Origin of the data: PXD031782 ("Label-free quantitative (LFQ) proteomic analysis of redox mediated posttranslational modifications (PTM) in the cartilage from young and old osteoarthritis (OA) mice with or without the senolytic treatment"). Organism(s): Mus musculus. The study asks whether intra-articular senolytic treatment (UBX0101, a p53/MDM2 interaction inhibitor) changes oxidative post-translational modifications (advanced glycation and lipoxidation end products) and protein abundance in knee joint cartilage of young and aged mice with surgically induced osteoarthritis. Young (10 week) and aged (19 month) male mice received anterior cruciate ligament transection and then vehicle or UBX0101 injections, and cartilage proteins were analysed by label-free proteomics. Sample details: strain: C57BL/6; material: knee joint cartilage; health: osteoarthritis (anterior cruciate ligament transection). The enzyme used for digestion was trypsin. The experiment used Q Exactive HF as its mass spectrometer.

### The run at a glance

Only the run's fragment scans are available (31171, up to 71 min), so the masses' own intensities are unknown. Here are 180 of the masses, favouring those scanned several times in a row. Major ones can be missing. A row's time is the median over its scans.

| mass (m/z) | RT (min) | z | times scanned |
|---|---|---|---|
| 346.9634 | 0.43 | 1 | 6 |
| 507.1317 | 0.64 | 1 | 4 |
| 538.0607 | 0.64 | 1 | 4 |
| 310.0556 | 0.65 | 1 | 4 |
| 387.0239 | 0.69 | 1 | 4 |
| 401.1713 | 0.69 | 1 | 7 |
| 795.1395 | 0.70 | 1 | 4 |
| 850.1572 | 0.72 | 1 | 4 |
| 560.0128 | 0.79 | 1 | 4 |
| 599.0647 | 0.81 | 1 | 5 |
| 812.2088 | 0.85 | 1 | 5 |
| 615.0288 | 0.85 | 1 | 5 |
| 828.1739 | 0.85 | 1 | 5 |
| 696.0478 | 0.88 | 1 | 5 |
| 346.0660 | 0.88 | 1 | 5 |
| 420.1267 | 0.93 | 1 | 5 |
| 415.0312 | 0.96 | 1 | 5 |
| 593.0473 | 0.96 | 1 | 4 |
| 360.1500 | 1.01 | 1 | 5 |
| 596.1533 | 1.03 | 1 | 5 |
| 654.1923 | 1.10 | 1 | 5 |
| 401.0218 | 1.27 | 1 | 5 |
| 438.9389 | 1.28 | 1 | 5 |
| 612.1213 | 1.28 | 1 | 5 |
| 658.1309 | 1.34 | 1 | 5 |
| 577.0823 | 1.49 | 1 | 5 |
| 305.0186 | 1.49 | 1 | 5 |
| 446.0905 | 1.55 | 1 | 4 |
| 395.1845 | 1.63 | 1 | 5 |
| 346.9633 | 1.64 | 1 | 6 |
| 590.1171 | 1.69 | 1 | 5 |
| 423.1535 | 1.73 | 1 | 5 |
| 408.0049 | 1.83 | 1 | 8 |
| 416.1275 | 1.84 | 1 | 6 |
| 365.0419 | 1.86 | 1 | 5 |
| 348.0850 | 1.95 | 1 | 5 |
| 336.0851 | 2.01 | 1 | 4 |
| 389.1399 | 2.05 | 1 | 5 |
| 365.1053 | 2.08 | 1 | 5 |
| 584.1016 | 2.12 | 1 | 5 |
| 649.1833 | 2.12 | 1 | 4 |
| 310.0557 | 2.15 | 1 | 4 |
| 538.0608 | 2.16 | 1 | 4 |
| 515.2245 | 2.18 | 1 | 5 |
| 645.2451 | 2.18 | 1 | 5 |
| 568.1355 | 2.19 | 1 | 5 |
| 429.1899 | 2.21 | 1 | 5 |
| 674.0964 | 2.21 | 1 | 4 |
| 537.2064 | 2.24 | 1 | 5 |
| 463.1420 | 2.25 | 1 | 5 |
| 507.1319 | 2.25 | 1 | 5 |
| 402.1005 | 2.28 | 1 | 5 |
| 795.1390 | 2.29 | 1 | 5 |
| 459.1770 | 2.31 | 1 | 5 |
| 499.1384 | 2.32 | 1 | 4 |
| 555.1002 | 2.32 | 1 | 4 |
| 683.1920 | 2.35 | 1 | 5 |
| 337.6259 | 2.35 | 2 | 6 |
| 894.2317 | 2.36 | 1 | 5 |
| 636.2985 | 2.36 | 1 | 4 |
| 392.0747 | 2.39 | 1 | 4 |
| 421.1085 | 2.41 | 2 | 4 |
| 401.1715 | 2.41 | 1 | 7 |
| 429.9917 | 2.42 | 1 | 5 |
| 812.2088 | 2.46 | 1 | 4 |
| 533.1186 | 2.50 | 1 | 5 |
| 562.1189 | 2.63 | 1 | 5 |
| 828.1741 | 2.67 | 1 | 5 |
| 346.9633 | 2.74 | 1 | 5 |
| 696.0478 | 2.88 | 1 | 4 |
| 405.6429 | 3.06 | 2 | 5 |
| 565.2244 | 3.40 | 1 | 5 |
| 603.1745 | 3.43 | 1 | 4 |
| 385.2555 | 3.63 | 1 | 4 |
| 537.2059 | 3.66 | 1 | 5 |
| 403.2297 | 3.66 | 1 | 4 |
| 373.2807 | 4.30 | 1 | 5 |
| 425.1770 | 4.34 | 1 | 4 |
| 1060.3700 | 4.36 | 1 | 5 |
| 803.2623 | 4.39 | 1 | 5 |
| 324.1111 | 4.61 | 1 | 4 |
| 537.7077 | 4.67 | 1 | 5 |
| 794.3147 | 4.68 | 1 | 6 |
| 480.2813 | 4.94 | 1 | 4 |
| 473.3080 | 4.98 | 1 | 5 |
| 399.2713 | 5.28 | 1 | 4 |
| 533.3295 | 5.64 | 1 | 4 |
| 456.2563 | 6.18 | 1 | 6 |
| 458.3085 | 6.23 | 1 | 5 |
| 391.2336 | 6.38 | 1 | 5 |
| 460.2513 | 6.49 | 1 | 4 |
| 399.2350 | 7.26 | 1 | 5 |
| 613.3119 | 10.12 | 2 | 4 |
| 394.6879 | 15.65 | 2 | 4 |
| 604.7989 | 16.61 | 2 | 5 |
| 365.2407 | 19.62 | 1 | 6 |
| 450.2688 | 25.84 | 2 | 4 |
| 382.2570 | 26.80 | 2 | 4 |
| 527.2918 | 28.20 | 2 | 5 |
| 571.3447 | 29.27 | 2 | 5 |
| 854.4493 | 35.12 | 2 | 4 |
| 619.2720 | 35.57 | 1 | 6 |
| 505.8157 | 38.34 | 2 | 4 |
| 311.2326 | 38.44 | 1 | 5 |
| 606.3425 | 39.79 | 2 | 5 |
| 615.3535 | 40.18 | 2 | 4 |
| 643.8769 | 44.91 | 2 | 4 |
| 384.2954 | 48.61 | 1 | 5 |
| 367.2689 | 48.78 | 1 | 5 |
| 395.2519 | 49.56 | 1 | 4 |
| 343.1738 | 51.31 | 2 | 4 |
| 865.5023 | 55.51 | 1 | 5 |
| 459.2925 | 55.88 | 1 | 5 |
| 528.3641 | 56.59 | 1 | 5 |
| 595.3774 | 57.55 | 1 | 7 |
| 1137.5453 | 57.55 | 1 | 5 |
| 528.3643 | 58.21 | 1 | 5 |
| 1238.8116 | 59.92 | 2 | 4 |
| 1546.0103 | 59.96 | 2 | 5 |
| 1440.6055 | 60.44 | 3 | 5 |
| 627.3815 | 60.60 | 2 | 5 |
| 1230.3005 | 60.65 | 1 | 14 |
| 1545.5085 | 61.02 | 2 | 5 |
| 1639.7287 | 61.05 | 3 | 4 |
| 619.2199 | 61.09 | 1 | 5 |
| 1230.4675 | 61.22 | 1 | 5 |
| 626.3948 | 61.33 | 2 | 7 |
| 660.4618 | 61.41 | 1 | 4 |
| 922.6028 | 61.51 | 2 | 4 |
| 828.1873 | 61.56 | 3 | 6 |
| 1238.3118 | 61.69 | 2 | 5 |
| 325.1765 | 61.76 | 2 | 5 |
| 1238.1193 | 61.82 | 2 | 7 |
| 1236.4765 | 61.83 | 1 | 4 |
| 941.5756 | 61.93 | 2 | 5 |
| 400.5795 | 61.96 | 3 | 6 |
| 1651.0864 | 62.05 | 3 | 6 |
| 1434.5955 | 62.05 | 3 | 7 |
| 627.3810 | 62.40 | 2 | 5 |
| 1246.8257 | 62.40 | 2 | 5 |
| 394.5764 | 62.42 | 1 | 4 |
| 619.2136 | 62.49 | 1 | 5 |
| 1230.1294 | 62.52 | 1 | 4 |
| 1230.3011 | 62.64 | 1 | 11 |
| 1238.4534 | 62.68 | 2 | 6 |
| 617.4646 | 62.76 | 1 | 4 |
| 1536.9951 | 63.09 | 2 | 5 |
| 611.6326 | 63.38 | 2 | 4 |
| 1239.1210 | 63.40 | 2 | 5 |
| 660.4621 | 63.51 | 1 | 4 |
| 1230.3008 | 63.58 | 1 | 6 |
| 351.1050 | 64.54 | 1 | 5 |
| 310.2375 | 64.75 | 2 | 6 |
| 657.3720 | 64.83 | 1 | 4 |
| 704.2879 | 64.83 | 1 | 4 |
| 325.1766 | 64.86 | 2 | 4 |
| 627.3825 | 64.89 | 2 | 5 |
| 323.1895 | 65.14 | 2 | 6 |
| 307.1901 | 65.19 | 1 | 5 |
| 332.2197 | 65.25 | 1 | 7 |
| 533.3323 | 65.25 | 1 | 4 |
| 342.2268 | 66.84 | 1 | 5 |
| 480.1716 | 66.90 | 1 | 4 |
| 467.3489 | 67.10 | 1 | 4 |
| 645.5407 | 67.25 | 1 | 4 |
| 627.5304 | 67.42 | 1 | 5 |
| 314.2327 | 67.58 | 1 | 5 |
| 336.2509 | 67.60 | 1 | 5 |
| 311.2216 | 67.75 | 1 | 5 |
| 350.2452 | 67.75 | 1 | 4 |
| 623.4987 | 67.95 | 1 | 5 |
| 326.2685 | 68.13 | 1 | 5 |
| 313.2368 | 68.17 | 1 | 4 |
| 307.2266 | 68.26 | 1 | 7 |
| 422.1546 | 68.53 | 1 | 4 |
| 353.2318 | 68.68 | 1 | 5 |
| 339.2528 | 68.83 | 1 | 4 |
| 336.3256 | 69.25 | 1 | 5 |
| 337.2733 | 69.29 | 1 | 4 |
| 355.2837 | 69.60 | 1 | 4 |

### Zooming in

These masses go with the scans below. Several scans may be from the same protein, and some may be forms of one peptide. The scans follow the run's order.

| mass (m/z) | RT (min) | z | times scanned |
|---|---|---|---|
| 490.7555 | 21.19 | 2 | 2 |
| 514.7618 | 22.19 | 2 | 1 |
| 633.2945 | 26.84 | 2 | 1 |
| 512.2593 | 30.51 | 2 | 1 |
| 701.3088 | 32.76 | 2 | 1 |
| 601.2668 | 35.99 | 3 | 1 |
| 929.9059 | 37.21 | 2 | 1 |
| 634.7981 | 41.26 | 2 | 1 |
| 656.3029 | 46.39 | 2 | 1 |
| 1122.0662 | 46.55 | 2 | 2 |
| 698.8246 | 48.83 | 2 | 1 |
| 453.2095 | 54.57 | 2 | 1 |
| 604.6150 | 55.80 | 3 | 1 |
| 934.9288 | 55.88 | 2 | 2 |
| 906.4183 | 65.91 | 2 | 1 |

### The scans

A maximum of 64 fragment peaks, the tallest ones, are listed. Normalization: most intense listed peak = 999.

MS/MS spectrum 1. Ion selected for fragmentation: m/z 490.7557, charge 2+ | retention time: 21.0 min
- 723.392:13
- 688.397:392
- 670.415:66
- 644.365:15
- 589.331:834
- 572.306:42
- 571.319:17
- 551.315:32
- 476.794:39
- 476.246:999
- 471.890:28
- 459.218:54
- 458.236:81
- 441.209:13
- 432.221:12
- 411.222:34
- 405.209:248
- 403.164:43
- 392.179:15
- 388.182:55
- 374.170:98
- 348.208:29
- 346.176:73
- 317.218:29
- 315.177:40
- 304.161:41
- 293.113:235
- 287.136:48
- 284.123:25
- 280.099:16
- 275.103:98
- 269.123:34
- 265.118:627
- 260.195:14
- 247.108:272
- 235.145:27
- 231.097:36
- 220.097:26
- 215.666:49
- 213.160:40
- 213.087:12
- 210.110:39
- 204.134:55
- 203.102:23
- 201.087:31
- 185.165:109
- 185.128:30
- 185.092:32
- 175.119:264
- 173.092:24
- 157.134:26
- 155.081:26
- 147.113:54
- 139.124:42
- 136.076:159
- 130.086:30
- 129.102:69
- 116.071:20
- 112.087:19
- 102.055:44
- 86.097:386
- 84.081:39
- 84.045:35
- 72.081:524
Assigned peaks:
175.119 y1 +R
304.161 y2 +E
405.209 y3 +T
476.246 y4 +A
589.331 y5 +I
688.397 y6 +V
293.113 b2 +EY
392.179 b3 +V
287.136 y2-NH3
388.182 y3-NH3
458.236 y4-H2O
459.218 y4-NH3
571.319 y5-H2O
572.306 y5-NH3
275.103 b2-H2O
374.170 b3-H2O
102.055 a1
265.118 a2
155.081 int(AT-H2O)
157.134 int(IA-CO)
173.092 int(AT)
185.128 int(IA)
185.165 int(VI-CO)
203.102 int(TE-CO)
213.087 int(TE-H2O)
213.160 int(VI)
231.097 int(TE)
72.081 imm V
84.045 imm E-H2O
86.097 imm L/I
112.087 imm R-NH3
136.076 imm Y
Best match: EYVIATER
Confidence: confident, 99%
From: Lactotransferrin (Ltf, P08071)

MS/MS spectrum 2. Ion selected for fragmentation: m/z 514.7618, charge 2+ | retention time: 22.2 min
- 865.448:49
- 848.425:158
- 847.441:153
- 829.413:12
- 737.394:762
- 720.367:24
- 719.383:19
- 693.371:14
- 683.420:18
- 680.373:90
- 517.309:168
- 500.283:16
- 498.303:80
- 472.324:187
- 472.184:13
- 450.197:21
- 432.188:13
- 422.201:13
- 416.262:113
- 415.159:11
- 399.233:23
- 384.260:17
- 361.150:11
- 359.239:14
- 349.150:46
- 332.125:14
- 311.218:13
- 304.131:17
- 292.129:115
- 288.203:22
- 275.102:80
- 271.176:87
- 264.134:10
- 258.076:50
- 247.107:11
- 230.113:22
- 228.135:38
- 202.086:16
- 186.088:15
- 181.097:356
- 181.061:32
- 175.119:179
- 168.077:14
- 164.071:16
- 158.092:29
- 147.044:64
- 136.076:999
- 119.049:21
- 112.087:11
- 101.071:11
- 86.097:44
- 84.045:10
Assigned peaks:
175.119 y1 +R
288.203 y2 +L
359.239 y3 +A
416.262 y4 +G
517.309 y5 +T
680.373 y6 +Y
737.394 y7 +G
865.448 y8 +Q
292.129 b2 +YQ
349.150 b3 +G
158.092 y1-NH3
271.176 y2-NH3
399.233 y4-NH3
500.283 y5-NH3
719.383 y7-H2O
720.367 y7-NH3
847.441 y8-H2O
848.425 y8-NH3
275.102 b2-NH3
332.125 b3-NH3
264.134 a2
186.088 int(QG)
230.113 int(TGA)
450.197 int(QGYT)
84.045 imm Q-NH3
86.097 imm L/I
101.071 imm Q
112.087 imm R-NH3
136.076 imm Y
Best match: YQGYTGALR
Confidence: confident, 99%
From: Lactotransferrin (Ltf, P08071)

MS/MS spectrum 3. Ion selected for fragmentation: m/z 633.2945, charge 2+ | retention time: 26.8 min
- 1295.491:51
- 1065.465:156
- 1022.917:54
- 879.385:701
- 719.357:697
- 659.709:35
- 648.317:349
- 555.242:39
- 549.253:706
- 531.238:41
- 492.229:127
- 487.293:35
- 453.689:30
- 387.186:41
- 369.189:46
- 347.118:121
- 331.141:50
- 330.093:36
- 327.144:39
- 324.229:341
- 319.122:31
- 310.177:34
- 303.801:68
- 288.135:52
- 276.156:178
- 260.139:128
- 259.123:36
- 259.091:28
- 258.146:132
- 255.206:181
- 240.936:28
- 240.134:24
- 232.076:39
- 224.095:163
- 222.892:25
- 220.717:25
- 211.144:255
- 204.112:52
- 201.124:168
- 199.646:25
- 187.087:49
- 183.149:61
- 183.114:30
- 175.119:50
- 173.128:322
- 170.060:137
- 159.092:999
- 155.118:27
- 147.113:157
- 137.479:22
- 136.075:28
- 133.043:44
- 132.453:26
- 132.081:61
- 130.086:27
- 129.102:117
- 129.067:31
Assigned peaks:
147.113 y1 +K
276.156 y2 +E
492.229 y4 +SE
549.253 y5 +G
648.317 y6 +V
719.357 y7 +A
879.385 y8 +C[+57.0215]
1065.465 y9 +W
201.124 b2 +VT
129.102 y1-H2O
130.086 y1-NH3
258.146 y2-H2O
387.186 y3-H2O
531.238 y5-H2O
183.114 b2-H2O
369.189 b3-H2O
173.128 a2
232.076 int(C[+57.0215]A)
259.091 int(EE)
260.139 int(TW-CO)
288.135 int(TW)
319.122 int(WC[+57.0215]-CO)
331.141 int(C[+57.0215]AV)
347.118 int(WC[+57.0215])
133.043 imm C(cam)
159.092 imm W
Best match: VTWC[+57.0215]AVGSEEK
Confidence: confident, 99%
From: Lactotransferrin (Ltf, P08071)

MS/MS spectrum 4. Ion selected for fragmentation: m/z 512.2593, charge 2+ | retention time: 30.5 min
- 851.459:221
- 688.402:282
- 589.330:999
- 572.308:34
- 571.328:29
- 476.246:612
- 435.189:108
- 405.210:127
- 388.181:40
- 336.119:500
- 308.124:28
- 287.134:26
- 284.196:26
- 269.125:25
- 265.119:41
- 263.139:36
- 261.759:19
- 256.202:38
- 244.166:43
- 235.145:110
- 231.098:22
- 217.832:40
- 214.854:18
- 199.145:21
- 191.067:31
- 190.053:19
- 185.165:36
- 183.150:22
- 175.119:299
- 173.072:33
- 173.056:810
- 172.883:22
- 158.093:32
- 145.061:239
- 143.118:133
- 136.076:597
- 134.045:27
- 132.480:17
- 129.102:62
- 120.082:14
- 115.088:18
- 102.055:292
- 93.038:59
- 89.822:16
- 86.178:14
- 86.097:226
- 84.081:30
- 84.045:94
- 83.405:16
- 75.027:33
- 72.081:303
Against scan 1, this peptide measures about 43.01 Da heavier. Shared peaks include that scan's y1, y3, y4, y5 and y6. Moved by the same mass: scan 1's b2 to 336.119, b3 to 435.189.
Assigned peaks:
175.119 y1 +R
405.210 y3 +TE
476.246 y4 +A
589.330 y5 +I
688.402 y6 +V
851.459 y7 +Y
173.056 b1 +[+43.0058]-E
336.119 b2 +Y
435.189 b3 +V
158.093 y1-NH3
287.134 y2-NH3
388.181 y3-NH3
572.308 y5-NH3
145.061 a1
308.124 a2
231.098 int(TE)
235.145 int(YV-CO)
263.139 int(YV)
284.196 int(VIA)
72.081 imm V
84.045 imm E-H2O
86.097 imm L/I
102.055 imm E
136.076 imm Y
Best match: [+43.0058]-EYVIATER
Confidence: fairly confident, 90%
From: Lactotransferrin (Ltf, P08071)

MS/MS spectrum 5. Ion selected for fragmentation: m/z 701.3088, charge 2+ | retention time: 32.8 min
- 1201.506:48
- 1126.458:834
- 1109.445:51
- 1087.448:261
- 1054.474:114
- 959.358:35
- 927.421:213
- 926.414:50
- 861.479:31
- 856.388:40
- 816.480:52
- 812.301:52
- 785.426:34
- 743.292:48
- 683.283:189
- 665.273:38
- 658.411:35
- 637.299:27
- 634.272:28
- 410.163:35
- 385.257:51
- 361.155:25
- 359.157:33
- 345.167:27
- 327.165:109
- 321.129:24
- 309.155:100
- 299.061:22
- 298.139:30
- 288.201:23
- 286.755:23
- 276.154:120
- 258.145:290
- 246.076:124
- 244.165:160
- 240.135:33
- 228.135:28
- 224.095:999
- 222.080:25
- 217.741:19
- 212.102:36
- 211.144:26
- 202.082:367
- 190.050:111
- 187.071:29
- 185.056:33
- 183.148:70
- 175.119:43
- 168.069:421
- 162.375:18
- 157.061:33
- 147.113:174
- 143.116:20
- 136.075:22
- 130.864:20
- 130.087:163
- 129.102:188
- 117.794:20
Assigned peaks:
147.113 y1 +K
276.154 y2 +E
743.292 y6
856.388 y7 +L
927.421 y8 +A
1087.448 y9 +C[+57.0215]
202.082 b2 +SN
1126.458 b10
129.102 y1-H2O
130.087 y1-NH3
258.145 y2-H2O
185.056 b2-NH3
298.139 b3-NH3
1109.445 b10-NH3
228.135 int(NL)
Best match: SNLC[+57.0215]ALC[+57.0215]IGDEK plus a sodium ion in place of a proton (+21.982 Da), site not determined
Confidence: fairly confident, 90%
From: Lactotransferrin (Ltf, P08071)

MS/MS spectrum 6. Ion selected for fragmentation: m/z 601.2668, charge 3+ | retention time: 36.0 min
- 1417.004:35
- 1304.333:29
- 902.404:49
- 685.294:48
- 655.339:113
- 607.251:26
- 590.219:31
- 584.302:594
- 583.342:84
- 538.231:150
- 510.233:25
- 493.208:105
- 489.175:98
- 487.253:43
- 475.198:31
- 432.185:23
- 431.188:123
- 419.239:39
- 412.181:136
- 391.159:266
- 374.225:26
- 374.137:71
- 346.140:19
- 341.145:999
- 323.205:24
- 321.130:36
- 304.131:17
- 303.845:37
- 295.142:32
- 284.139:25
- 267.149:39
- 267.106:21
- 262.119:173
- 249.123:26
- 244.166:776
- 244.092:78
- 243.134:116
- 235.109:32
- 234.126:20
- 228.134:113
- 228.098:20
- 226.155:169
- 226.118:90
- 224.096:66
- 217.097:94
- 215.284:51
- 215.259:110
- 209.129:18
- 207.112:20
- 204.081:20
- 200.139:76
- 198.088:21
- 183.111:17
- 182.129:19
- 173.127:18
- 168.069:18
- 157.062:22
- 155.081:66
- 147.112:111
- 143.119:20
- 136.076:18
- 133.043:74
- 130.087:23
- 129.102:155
Assigned peaks:
147.112 y1 +K
244.166 y2 +P
487.253 y5 +GAD
584.302 y6 +P
655.339 y7 +A
902.404 y9 +SC[+57.0215]
262.119 b2 +FN
391.159 b3 +E
538.231 b4 +F
685.294 b5 +F
129.102 y1-H2O
130.087 y1-NH3
226.155 y2-H2O
284.139 y6-NH3++
374.137 b3-NH3
234.126 a2
510.233 a4
155.081 int(PG)
207.112 int(FS-CO)
217.097 int(FS-H2O)
226.118 int(APG)
235.109 int(FS)
244.092 int(NE)
267.149 int(FF-CO)
295.142 int(FF)
341.145 int(PGAD)
133.043 imm C(cam)
Best match: FNEFFSQSC[+57.0215]APGADPK
Confidence: confident, 99%
From: Lactotransferrin (Ltf, P08071)

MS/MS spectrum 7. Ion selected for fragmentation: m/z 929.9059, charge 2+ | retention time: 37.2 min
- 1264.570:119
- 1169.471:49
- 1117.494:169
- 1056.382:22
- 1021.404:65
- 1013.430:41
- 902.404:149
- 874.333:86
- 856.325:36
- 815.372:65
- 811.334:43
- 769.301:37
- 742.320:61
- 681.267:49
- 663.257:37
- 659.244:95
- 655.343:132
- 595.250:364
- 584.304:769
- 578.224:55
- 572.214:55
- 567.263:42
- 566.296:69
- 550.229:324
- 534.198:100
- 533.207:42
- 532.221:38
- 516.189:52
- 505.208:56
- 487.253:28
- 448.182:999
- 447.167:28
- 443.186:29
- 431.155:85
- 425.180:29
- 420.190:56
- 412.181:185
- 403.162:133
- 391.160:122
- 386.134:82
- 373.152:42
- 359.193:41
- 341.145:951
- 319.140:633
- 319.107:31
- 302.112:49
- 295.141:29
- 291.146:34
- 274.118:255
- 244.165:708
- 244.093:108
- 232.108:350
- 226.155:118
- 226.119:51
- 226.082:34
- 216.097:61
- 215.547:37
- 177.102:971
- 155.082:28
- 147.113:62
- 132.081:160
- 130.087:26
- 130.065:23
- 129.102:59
Relative to scan 6, this peptide measures about 57.02 Da heavier. The peaks in common include scan 6's y1, y2, y5, y6, y7 and y9. Moved by the same mass: that scan's b2 to 319.140, b3 to 448.182, b4 to 595.250, b5 to 742.320.
Assigned peaks:
147.113 y1 +K
244.165 y2 +P
359.193 y3 +D
487.253 y5 +GA
584.304 y6 +P
655.343 y7 +A
815.372 y8 +C[+57.0215]
902.404 y9 +S
1117.494 y11 +SQ
1264.570 y12 +F
319.140 b2 +[+57.0215]-FN
448.182 b3 +E
595.250 b4 +F
742.320 b5 +F
129.102 y1-H2O
130.087 y1-NH3
226.155 y2-H2O
566.296 y6-H2O
1013.430 y10-NH3
302.112 b2-NH3
431.155 b3-NH3
578.224 b4-NH3
811.334 b6-H2O
177.102 a1
291.146 a2
420.190 a3
155.082 int(PG)
216.097 int(SQ)
226.082 int(NE-H2O)
226.119 int(APG)
244.093 int(NE)
295.141 int(FF)
319.107 int(SC[+57.0215]A)
341.145 int(PGAD)
373.152 int(NEF-H2O)
391.160 int(NEF)
447.167 int(QSC[+57.0215]A)
Best match: [+57.0215]-FNEFFSQSC[+57.0215]APGADPK
Confidence: leaning, 75%
From: Lactotransferrin (Ltf, P08071), if the peptide is right

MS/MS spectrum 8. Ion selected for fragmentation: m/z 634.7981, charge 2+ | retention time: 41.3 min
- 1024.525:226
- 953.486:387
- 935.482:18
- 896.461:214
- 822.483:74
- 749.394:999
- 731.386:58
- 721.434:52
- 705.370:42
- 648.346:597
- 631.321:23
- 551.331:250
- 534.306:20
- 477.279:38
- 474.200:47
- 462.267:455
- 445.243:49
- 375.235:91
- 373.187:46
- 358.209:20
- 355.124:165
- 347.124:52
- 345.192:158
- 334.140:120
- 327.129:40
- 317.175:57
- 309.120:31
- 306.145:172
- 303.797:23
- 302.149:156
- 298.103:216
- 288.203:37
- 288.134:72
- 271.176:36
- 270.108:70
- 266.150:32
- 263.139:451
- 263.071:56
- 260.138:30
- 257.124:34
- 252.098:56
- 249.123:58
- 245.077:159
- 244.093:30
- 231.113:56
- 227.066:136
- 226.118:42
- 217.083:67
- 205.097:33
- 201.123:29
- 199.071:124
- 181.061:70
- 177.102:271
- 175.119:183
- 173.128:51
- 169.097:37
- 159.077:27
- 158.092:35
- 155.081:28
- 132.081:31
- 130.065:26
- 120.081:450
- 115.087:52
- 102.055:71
Assigned peaks:
175.119 y1 +R
288.203 y2 +L
375.235 y3 +S
462.267 y4 +S
648.346 y5 +W
749.394 y6 +T
896.461 y7 +F
953.486 y8 +G
1024.525 y9 +A
245.077 b2 +ED
158.092 y1-NH3
271.176 y2-NH3
358.209 y3-NH3
445.243 y4-NH3
631.321 y5-NH3
731.386 y6-H2O
935.482 y8-H2O
227.066 b2-H2O
298.103 b3-H2O
355.124 b4-H2O
102.055 a1
217.083 a2
173.128 int(SL-CO)
177.102 int(GF-CO)
201.123 int(SL)
205.097 int(GF)
231.113 int(FT-H2O)
244.093 int(DAG)
249.123 int(FT)
260.138 int(TW-CO)
288.134 int(TW)
306.145 int(GFT)
120.081 imm F
Best match: EDAGFTWSSLR
Confidence: confident, 99%
From: Lactotransferrin (Ltf, P08071)

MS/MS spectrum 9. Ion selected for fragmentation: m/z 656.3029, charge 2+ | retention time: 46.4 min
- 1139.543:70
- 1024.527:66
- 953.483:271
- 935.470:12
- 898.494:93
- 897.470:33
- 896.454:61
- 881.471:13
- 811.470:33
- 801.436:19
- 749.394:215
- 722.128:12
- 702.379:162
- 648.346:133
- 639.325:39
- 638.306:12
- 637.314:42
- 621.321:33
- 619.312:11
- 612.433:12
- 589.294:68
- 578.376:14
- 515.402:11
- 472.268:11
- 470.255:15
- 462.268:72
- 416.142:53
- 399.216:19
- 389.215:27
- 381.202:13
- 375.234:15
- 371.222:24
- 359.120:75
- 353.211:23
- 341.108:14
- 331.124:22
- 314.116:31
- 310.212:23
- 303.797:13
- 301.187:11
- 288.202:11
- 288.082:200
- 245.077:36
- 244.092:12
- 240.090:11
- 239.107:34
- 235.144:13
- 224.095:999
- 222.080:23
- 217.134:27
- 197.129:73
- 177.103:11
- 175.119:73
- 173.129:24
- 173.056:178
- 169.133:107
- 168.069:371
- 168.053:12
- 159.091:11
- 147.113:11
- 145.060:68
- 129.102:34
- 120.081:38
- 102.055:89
Compared with scan 8, this peptide measures about 43.01 Da heavier. Shared peaks include that scan's y2, y3, y4, y5, y6, y7, y8 and y9. Moved by the same mass: scan 8's b2 to 288.082.
Assigned peaks:
175.119 y1 +R
288.202 y2 +L
375.234 y3 +S
462.268 y4 +S
648.346 y5 +W
749.394 y6 +T
896.454 y7 +F
953.483 y8 +G
1024.527 y9 +A
1139.543 y10 +D
173.056 b1 +[+43.0058]-E
288.082 b2 +D
359.120 b3 +A
416.142 b4 +G
935.470 y8-H2O
341.108 b3-H2O
145.060 a1
331.124 a3
244.092 int(DAG)
102.055 imm E
120.081 imm F
159.091 imm W
Best match: [+43.0058]-EDAGFTWSSLR
Confidence: fairly confident, 90%
From: Lactotransferrin (Ltf, P08071)

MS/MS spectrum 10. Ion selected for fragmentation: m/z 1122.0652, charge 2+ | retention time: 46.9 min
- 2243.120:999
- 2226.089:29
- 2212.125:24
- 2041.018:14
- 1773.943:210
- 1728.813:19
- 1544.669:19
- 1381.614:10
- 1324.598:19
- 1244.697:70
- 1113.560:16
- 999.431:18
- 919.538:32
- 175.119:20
Assigned peaks:
175.119 y1 +R
919.538 y9
1244.697 y12 +PVE
1773.943 y16
999.431 b9
1324.598 b12 +PVE
1381.614 b13 +G
1544.669 b14 +Y
1728.813 b16 +LA
1113.560 parent-NH3++
2243.120 parent
Best match: SN[-17.0265]GLDC[+57.0215]VNRPVEGYLAVAAVR
Confidence: doubtful, 35%
From: Lactotransferrin (Ltf, P08071), if the peptide is right

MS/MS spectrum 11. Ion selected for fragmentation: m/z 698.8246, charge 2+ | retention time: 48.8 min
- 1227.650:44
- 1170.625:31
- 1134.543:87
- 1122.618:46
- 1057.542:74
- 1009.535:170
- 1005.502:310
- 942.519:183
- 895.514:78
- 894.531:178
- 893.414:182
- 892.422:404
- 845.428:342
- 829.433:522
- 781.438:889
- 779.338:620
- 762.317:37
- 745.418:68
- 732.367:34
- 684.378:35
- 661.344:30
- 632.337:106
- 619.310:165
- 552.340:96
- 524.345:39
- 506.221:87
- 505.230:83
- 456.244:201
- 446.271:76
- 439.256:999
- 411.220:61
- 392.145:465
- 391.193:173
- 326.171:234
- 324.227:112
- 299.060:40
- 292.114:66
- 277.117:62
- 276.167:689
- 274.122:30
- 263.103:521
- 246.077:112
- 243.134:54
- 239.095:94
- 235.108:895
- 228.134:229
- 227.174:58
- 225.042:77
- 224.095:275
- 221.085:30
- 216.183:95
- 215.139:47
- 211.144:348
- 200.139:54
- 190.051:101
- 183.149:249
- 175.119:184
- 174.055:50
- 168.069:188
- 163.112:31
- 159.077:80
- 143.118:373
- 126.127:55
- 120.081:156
Assigned peaks:
175.119 y1 +R
276.167 y2 +T
391.193 y3 +D
506.221 y4 +D
619.310 y5 +L
779.338 y6 +C[+57.0215]
892.422 y7 +L
1005.502 y8 +L
1134.543 y9 +E
263.103 b2 +DF
392.145 b3 +E
505.230 b4 +L
235.108 a2
120.081 imm F
Best match: DFELLC[+57.0215]LDDTR
Confidence: confident, 99%
From: Lactotransferrin (Ltf, P08071)

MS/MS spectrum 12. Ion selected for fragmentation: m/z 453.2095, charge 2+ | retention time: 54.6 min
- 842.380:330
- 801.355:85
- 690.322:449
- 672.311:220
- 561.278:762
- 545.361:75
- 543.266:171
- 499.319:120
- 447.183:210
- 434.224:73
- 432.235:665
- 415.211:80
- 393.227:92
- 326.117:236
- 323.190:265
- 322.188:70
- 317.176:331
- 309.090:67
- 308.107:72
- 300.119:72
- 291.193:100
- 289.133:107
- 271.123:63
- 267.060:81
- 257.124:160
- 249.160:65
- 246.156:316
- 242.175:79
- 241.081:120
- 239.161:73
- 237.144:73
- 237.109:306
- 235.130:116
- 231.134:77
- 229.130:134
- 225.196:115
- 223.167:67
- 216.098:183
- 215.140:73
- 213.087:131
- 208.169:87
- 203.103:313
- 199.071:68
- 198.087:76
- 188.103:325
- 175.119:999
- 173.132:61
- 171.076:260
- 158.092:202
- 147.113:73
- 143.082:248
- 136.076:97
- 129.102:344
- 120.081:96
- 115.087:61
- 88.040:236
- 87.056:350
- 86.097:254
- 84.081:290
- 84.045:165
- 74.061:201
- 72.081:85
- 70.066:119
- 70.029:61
Assigned peaks:
175.119 y1 +R
246.156 y2 +A
432.235 y3 +W
561.278 y4 +E
690.322 y5 +E
216.098 b2 +NT
158.092 y1-NH3
229.130 y2-NH3
415.211 y3-NH3
543.266 y4-H2O
672.311 y5-H2O
198.087 b2-H2O
199.071 b2-NH3
87.056 a1
188.103 a2
74.061 imm T
84.045 imm E-H2O
Best match: NTEEWAR
Confidence: confident, 99%
From: Lactotransferrin (Ltf, P08071)

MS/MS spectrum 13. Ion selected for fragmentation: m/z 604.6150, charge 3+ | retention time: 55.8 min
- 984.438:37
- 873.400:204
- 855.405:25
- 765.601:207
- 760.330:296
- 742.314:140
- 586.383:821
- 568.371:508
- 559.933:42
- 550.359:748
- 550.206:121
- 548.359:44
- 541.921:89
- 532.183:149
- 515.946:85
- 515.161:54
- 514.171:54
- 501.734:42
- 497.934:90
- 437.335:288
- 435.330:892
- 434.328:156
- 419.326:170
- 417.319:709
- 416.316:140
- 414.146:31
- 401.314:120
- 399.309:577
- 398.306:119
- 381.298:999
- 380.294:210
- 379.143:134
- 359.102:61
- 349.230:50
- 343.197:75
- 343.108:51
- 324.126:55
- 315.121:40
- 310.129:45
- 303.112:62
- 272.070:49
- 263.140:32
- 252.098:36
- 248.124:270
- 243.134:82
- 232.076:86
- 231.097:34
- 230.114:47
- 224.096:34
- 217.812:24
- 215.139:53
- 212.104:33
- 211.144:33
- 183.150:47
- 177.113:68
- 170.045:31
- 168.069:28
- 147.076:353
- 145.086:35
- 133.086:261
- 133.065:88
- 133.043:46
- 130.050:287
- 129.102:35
Assigned peaks:
147.076 y1 +Q
248.124 y2 +T
760.330 b7
873.400 b8 +L
130.050 y1-NH3
230.114 y2-H2O
231.097 y2-NH3
343.197 y3-H2O
272.070 b2-NH3
359.102 b3-NH3
532.183 b5-H2O
742.314 b7-H2O
855.405 b8-H2O
984.438 b9-H2O
133.043 imm C(cam)
Best match: QC[+57.0215]SSSPLLEAC[+57.0215]AFLTQ
Confidence: fairly confident, 90%
From: Lactotransferrin (Ltf, P08071)

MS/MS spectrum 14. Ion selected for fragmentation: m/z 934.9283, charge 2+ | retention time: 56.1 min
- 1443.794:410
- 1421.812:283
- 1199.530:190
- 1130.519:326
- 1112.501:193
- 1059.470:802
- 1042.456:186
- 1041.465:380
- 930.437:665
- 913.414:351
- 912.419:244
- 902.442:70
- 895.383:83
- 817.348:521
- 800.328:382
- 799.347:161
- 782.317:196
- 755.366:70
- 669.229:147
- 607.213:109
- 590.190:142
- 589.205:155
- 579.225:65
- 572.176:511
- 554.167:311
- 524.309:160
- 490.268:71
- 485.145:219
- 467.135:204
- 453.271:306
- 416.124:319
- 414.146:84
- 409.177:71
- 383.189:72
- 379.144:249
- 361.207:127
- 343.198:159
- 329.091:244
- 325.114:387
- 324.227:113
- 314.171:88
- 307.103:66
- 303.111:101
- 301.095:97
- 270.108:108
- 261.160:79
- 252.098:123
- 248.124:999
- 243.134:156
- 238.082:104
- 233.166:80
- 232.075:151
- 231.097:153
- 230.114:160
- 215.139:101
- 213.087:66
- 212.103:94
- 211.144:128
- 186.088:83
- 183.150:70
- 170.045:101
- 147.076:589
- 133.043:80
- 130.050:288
Assigned peaks: none made
Best match: unidentified

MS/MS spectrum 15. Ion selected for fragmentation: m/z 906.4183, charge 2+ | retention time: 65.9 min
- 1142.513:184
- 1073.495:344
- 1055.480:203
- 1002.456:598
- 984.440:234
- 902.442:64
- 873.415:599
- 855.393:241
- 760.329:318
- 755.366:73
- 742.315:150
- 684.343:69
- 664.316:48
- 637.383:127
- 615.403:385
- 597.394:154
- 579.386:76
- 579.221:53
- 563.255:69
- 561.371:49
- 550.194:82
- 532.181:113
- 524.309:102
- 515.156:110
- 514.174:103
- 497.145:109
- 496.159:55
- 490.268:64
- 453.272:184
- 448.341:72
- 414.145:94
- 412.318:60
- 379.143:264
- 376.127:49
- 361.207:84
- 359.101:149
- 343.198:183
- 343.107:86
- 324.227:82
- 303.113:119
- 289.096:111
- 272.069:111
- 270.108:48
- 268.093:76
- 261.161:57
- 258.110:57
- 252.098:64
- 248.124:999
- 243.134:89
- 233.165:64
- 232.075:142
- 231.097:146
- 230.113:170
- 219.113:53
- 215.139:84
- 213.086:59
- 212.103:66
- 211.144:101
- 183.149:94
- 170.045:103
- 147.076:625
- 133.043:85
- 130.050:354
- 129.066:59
The same neutral mass as scan 13, at another charge, but 10 min later. The peaks in common include that scan's b7, b8, y1 and y2.
Assigned peaks:
147.076 y1 +Q
248.124 y2 +T
361.207 y3 +L
289.096 b2 +QC[+57.0215]
376.127 b3 +S
550.194 b5 +SS
760.329 b7 +PL
873.415 b8 +L
1002.456 b9 +E
1073.495 b10 +A
129.066 y1-H2O
130.050 y1-NH3
230.113 y2-H2O
231.097 y2-NH3
343.198 y3-H2O
490.268 y4-H2O
272.069 b2-NH3
359.101 b3-NH3
532.181 b5-H2O
742.315 b7-H2O
984.440 b9-H2O
1055.480 b10-H2O
183.149 int(PL-CO)
211.144 int(PL)
215.139 int(LT)
219.113 int(AF)
232.075 int(AC[+57.0215])
233.165 int(FL-CO)
243.134 int(LE)
261.161 int(FL)
303.113 int(AC[+57.0215]A)
324.227 int(PLL)
379.143 int(C[+57.0215]AF)
453.272 int(PLLE)
524.309 int(PLLEA)
684.343 int(PLLEAC[+57.0215])
133.043 imm C(cam)
Best match: QC[+57.0215]SSSPLLEAC[+57.0215]AFLTQ
Confidence: confident, 99%
From: Lactotransferrin (Ltf, P08071)

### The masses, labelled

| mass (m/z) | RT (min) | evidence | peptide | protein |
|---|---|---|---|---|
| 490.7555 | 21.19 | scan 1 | EYVIATER | Ltf |
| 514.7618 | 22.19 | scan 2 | YQGYTGALR | Ltf |
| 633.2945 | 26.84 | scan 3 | VTWC[+57.0215]AVGSEEK | Ltf |
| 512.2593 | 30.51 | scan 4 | [+43.0058]-EYVIATER | Ltf |
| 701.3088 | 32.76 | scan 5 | SNLC[+57.0215]ALC[+57.0215]IGDEK plus a sodium ion in place of a proton (+21.982 Da), site not determined | Ltf |
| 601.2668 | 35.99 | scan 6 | FNEFFSQSC[+57.0215]APGADPK | Ltf |
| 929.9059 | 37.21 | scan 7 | [+57.0215]-FNEFFSQSC[+57.0215]APGADPK (uncertain) | Ltf, if the peptide is right |
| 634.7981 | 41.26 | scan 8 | EDAGFTWSSLR | Ltf |
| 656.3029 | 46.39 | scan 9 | [+43.0058]-EDAGFTWSSLR | Ltf |
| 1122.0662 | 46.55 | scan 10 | SN[-17.0265]GLDC[+57.0215]VNRPVEGYLAVAAVR (only a guess) | Ltf, if the peptide is right |
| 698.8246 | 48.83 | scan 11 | DFELLC[+57.0215]LDDTR | Ltf |
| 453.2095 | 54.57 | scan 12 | NTEEWAR | Ltf |
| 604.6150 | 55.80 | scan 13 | QC[+57.0215]SSSPLLEAC[+57.0215]AFLTQ | Ltf |
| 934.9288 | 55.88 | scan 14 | no label | - |
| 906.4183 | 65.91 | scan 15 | QC[+57.0215]SSSPLLEAC[+57.0215]AFLTQ | Ltf |

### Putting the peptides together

- Scans 1, 2, 3, 4, 5, 6, 8, 9, 11, 12, 13 and 15: 9 peptides of Lactotransferrin (Ltf, P08071). These scans cover residues 363-373, 460-470, 501-528, 541-549, 574-580, 586-596, 682-689 and 692-707 of its 707 residues. Scans 7 and 10 may belong here too.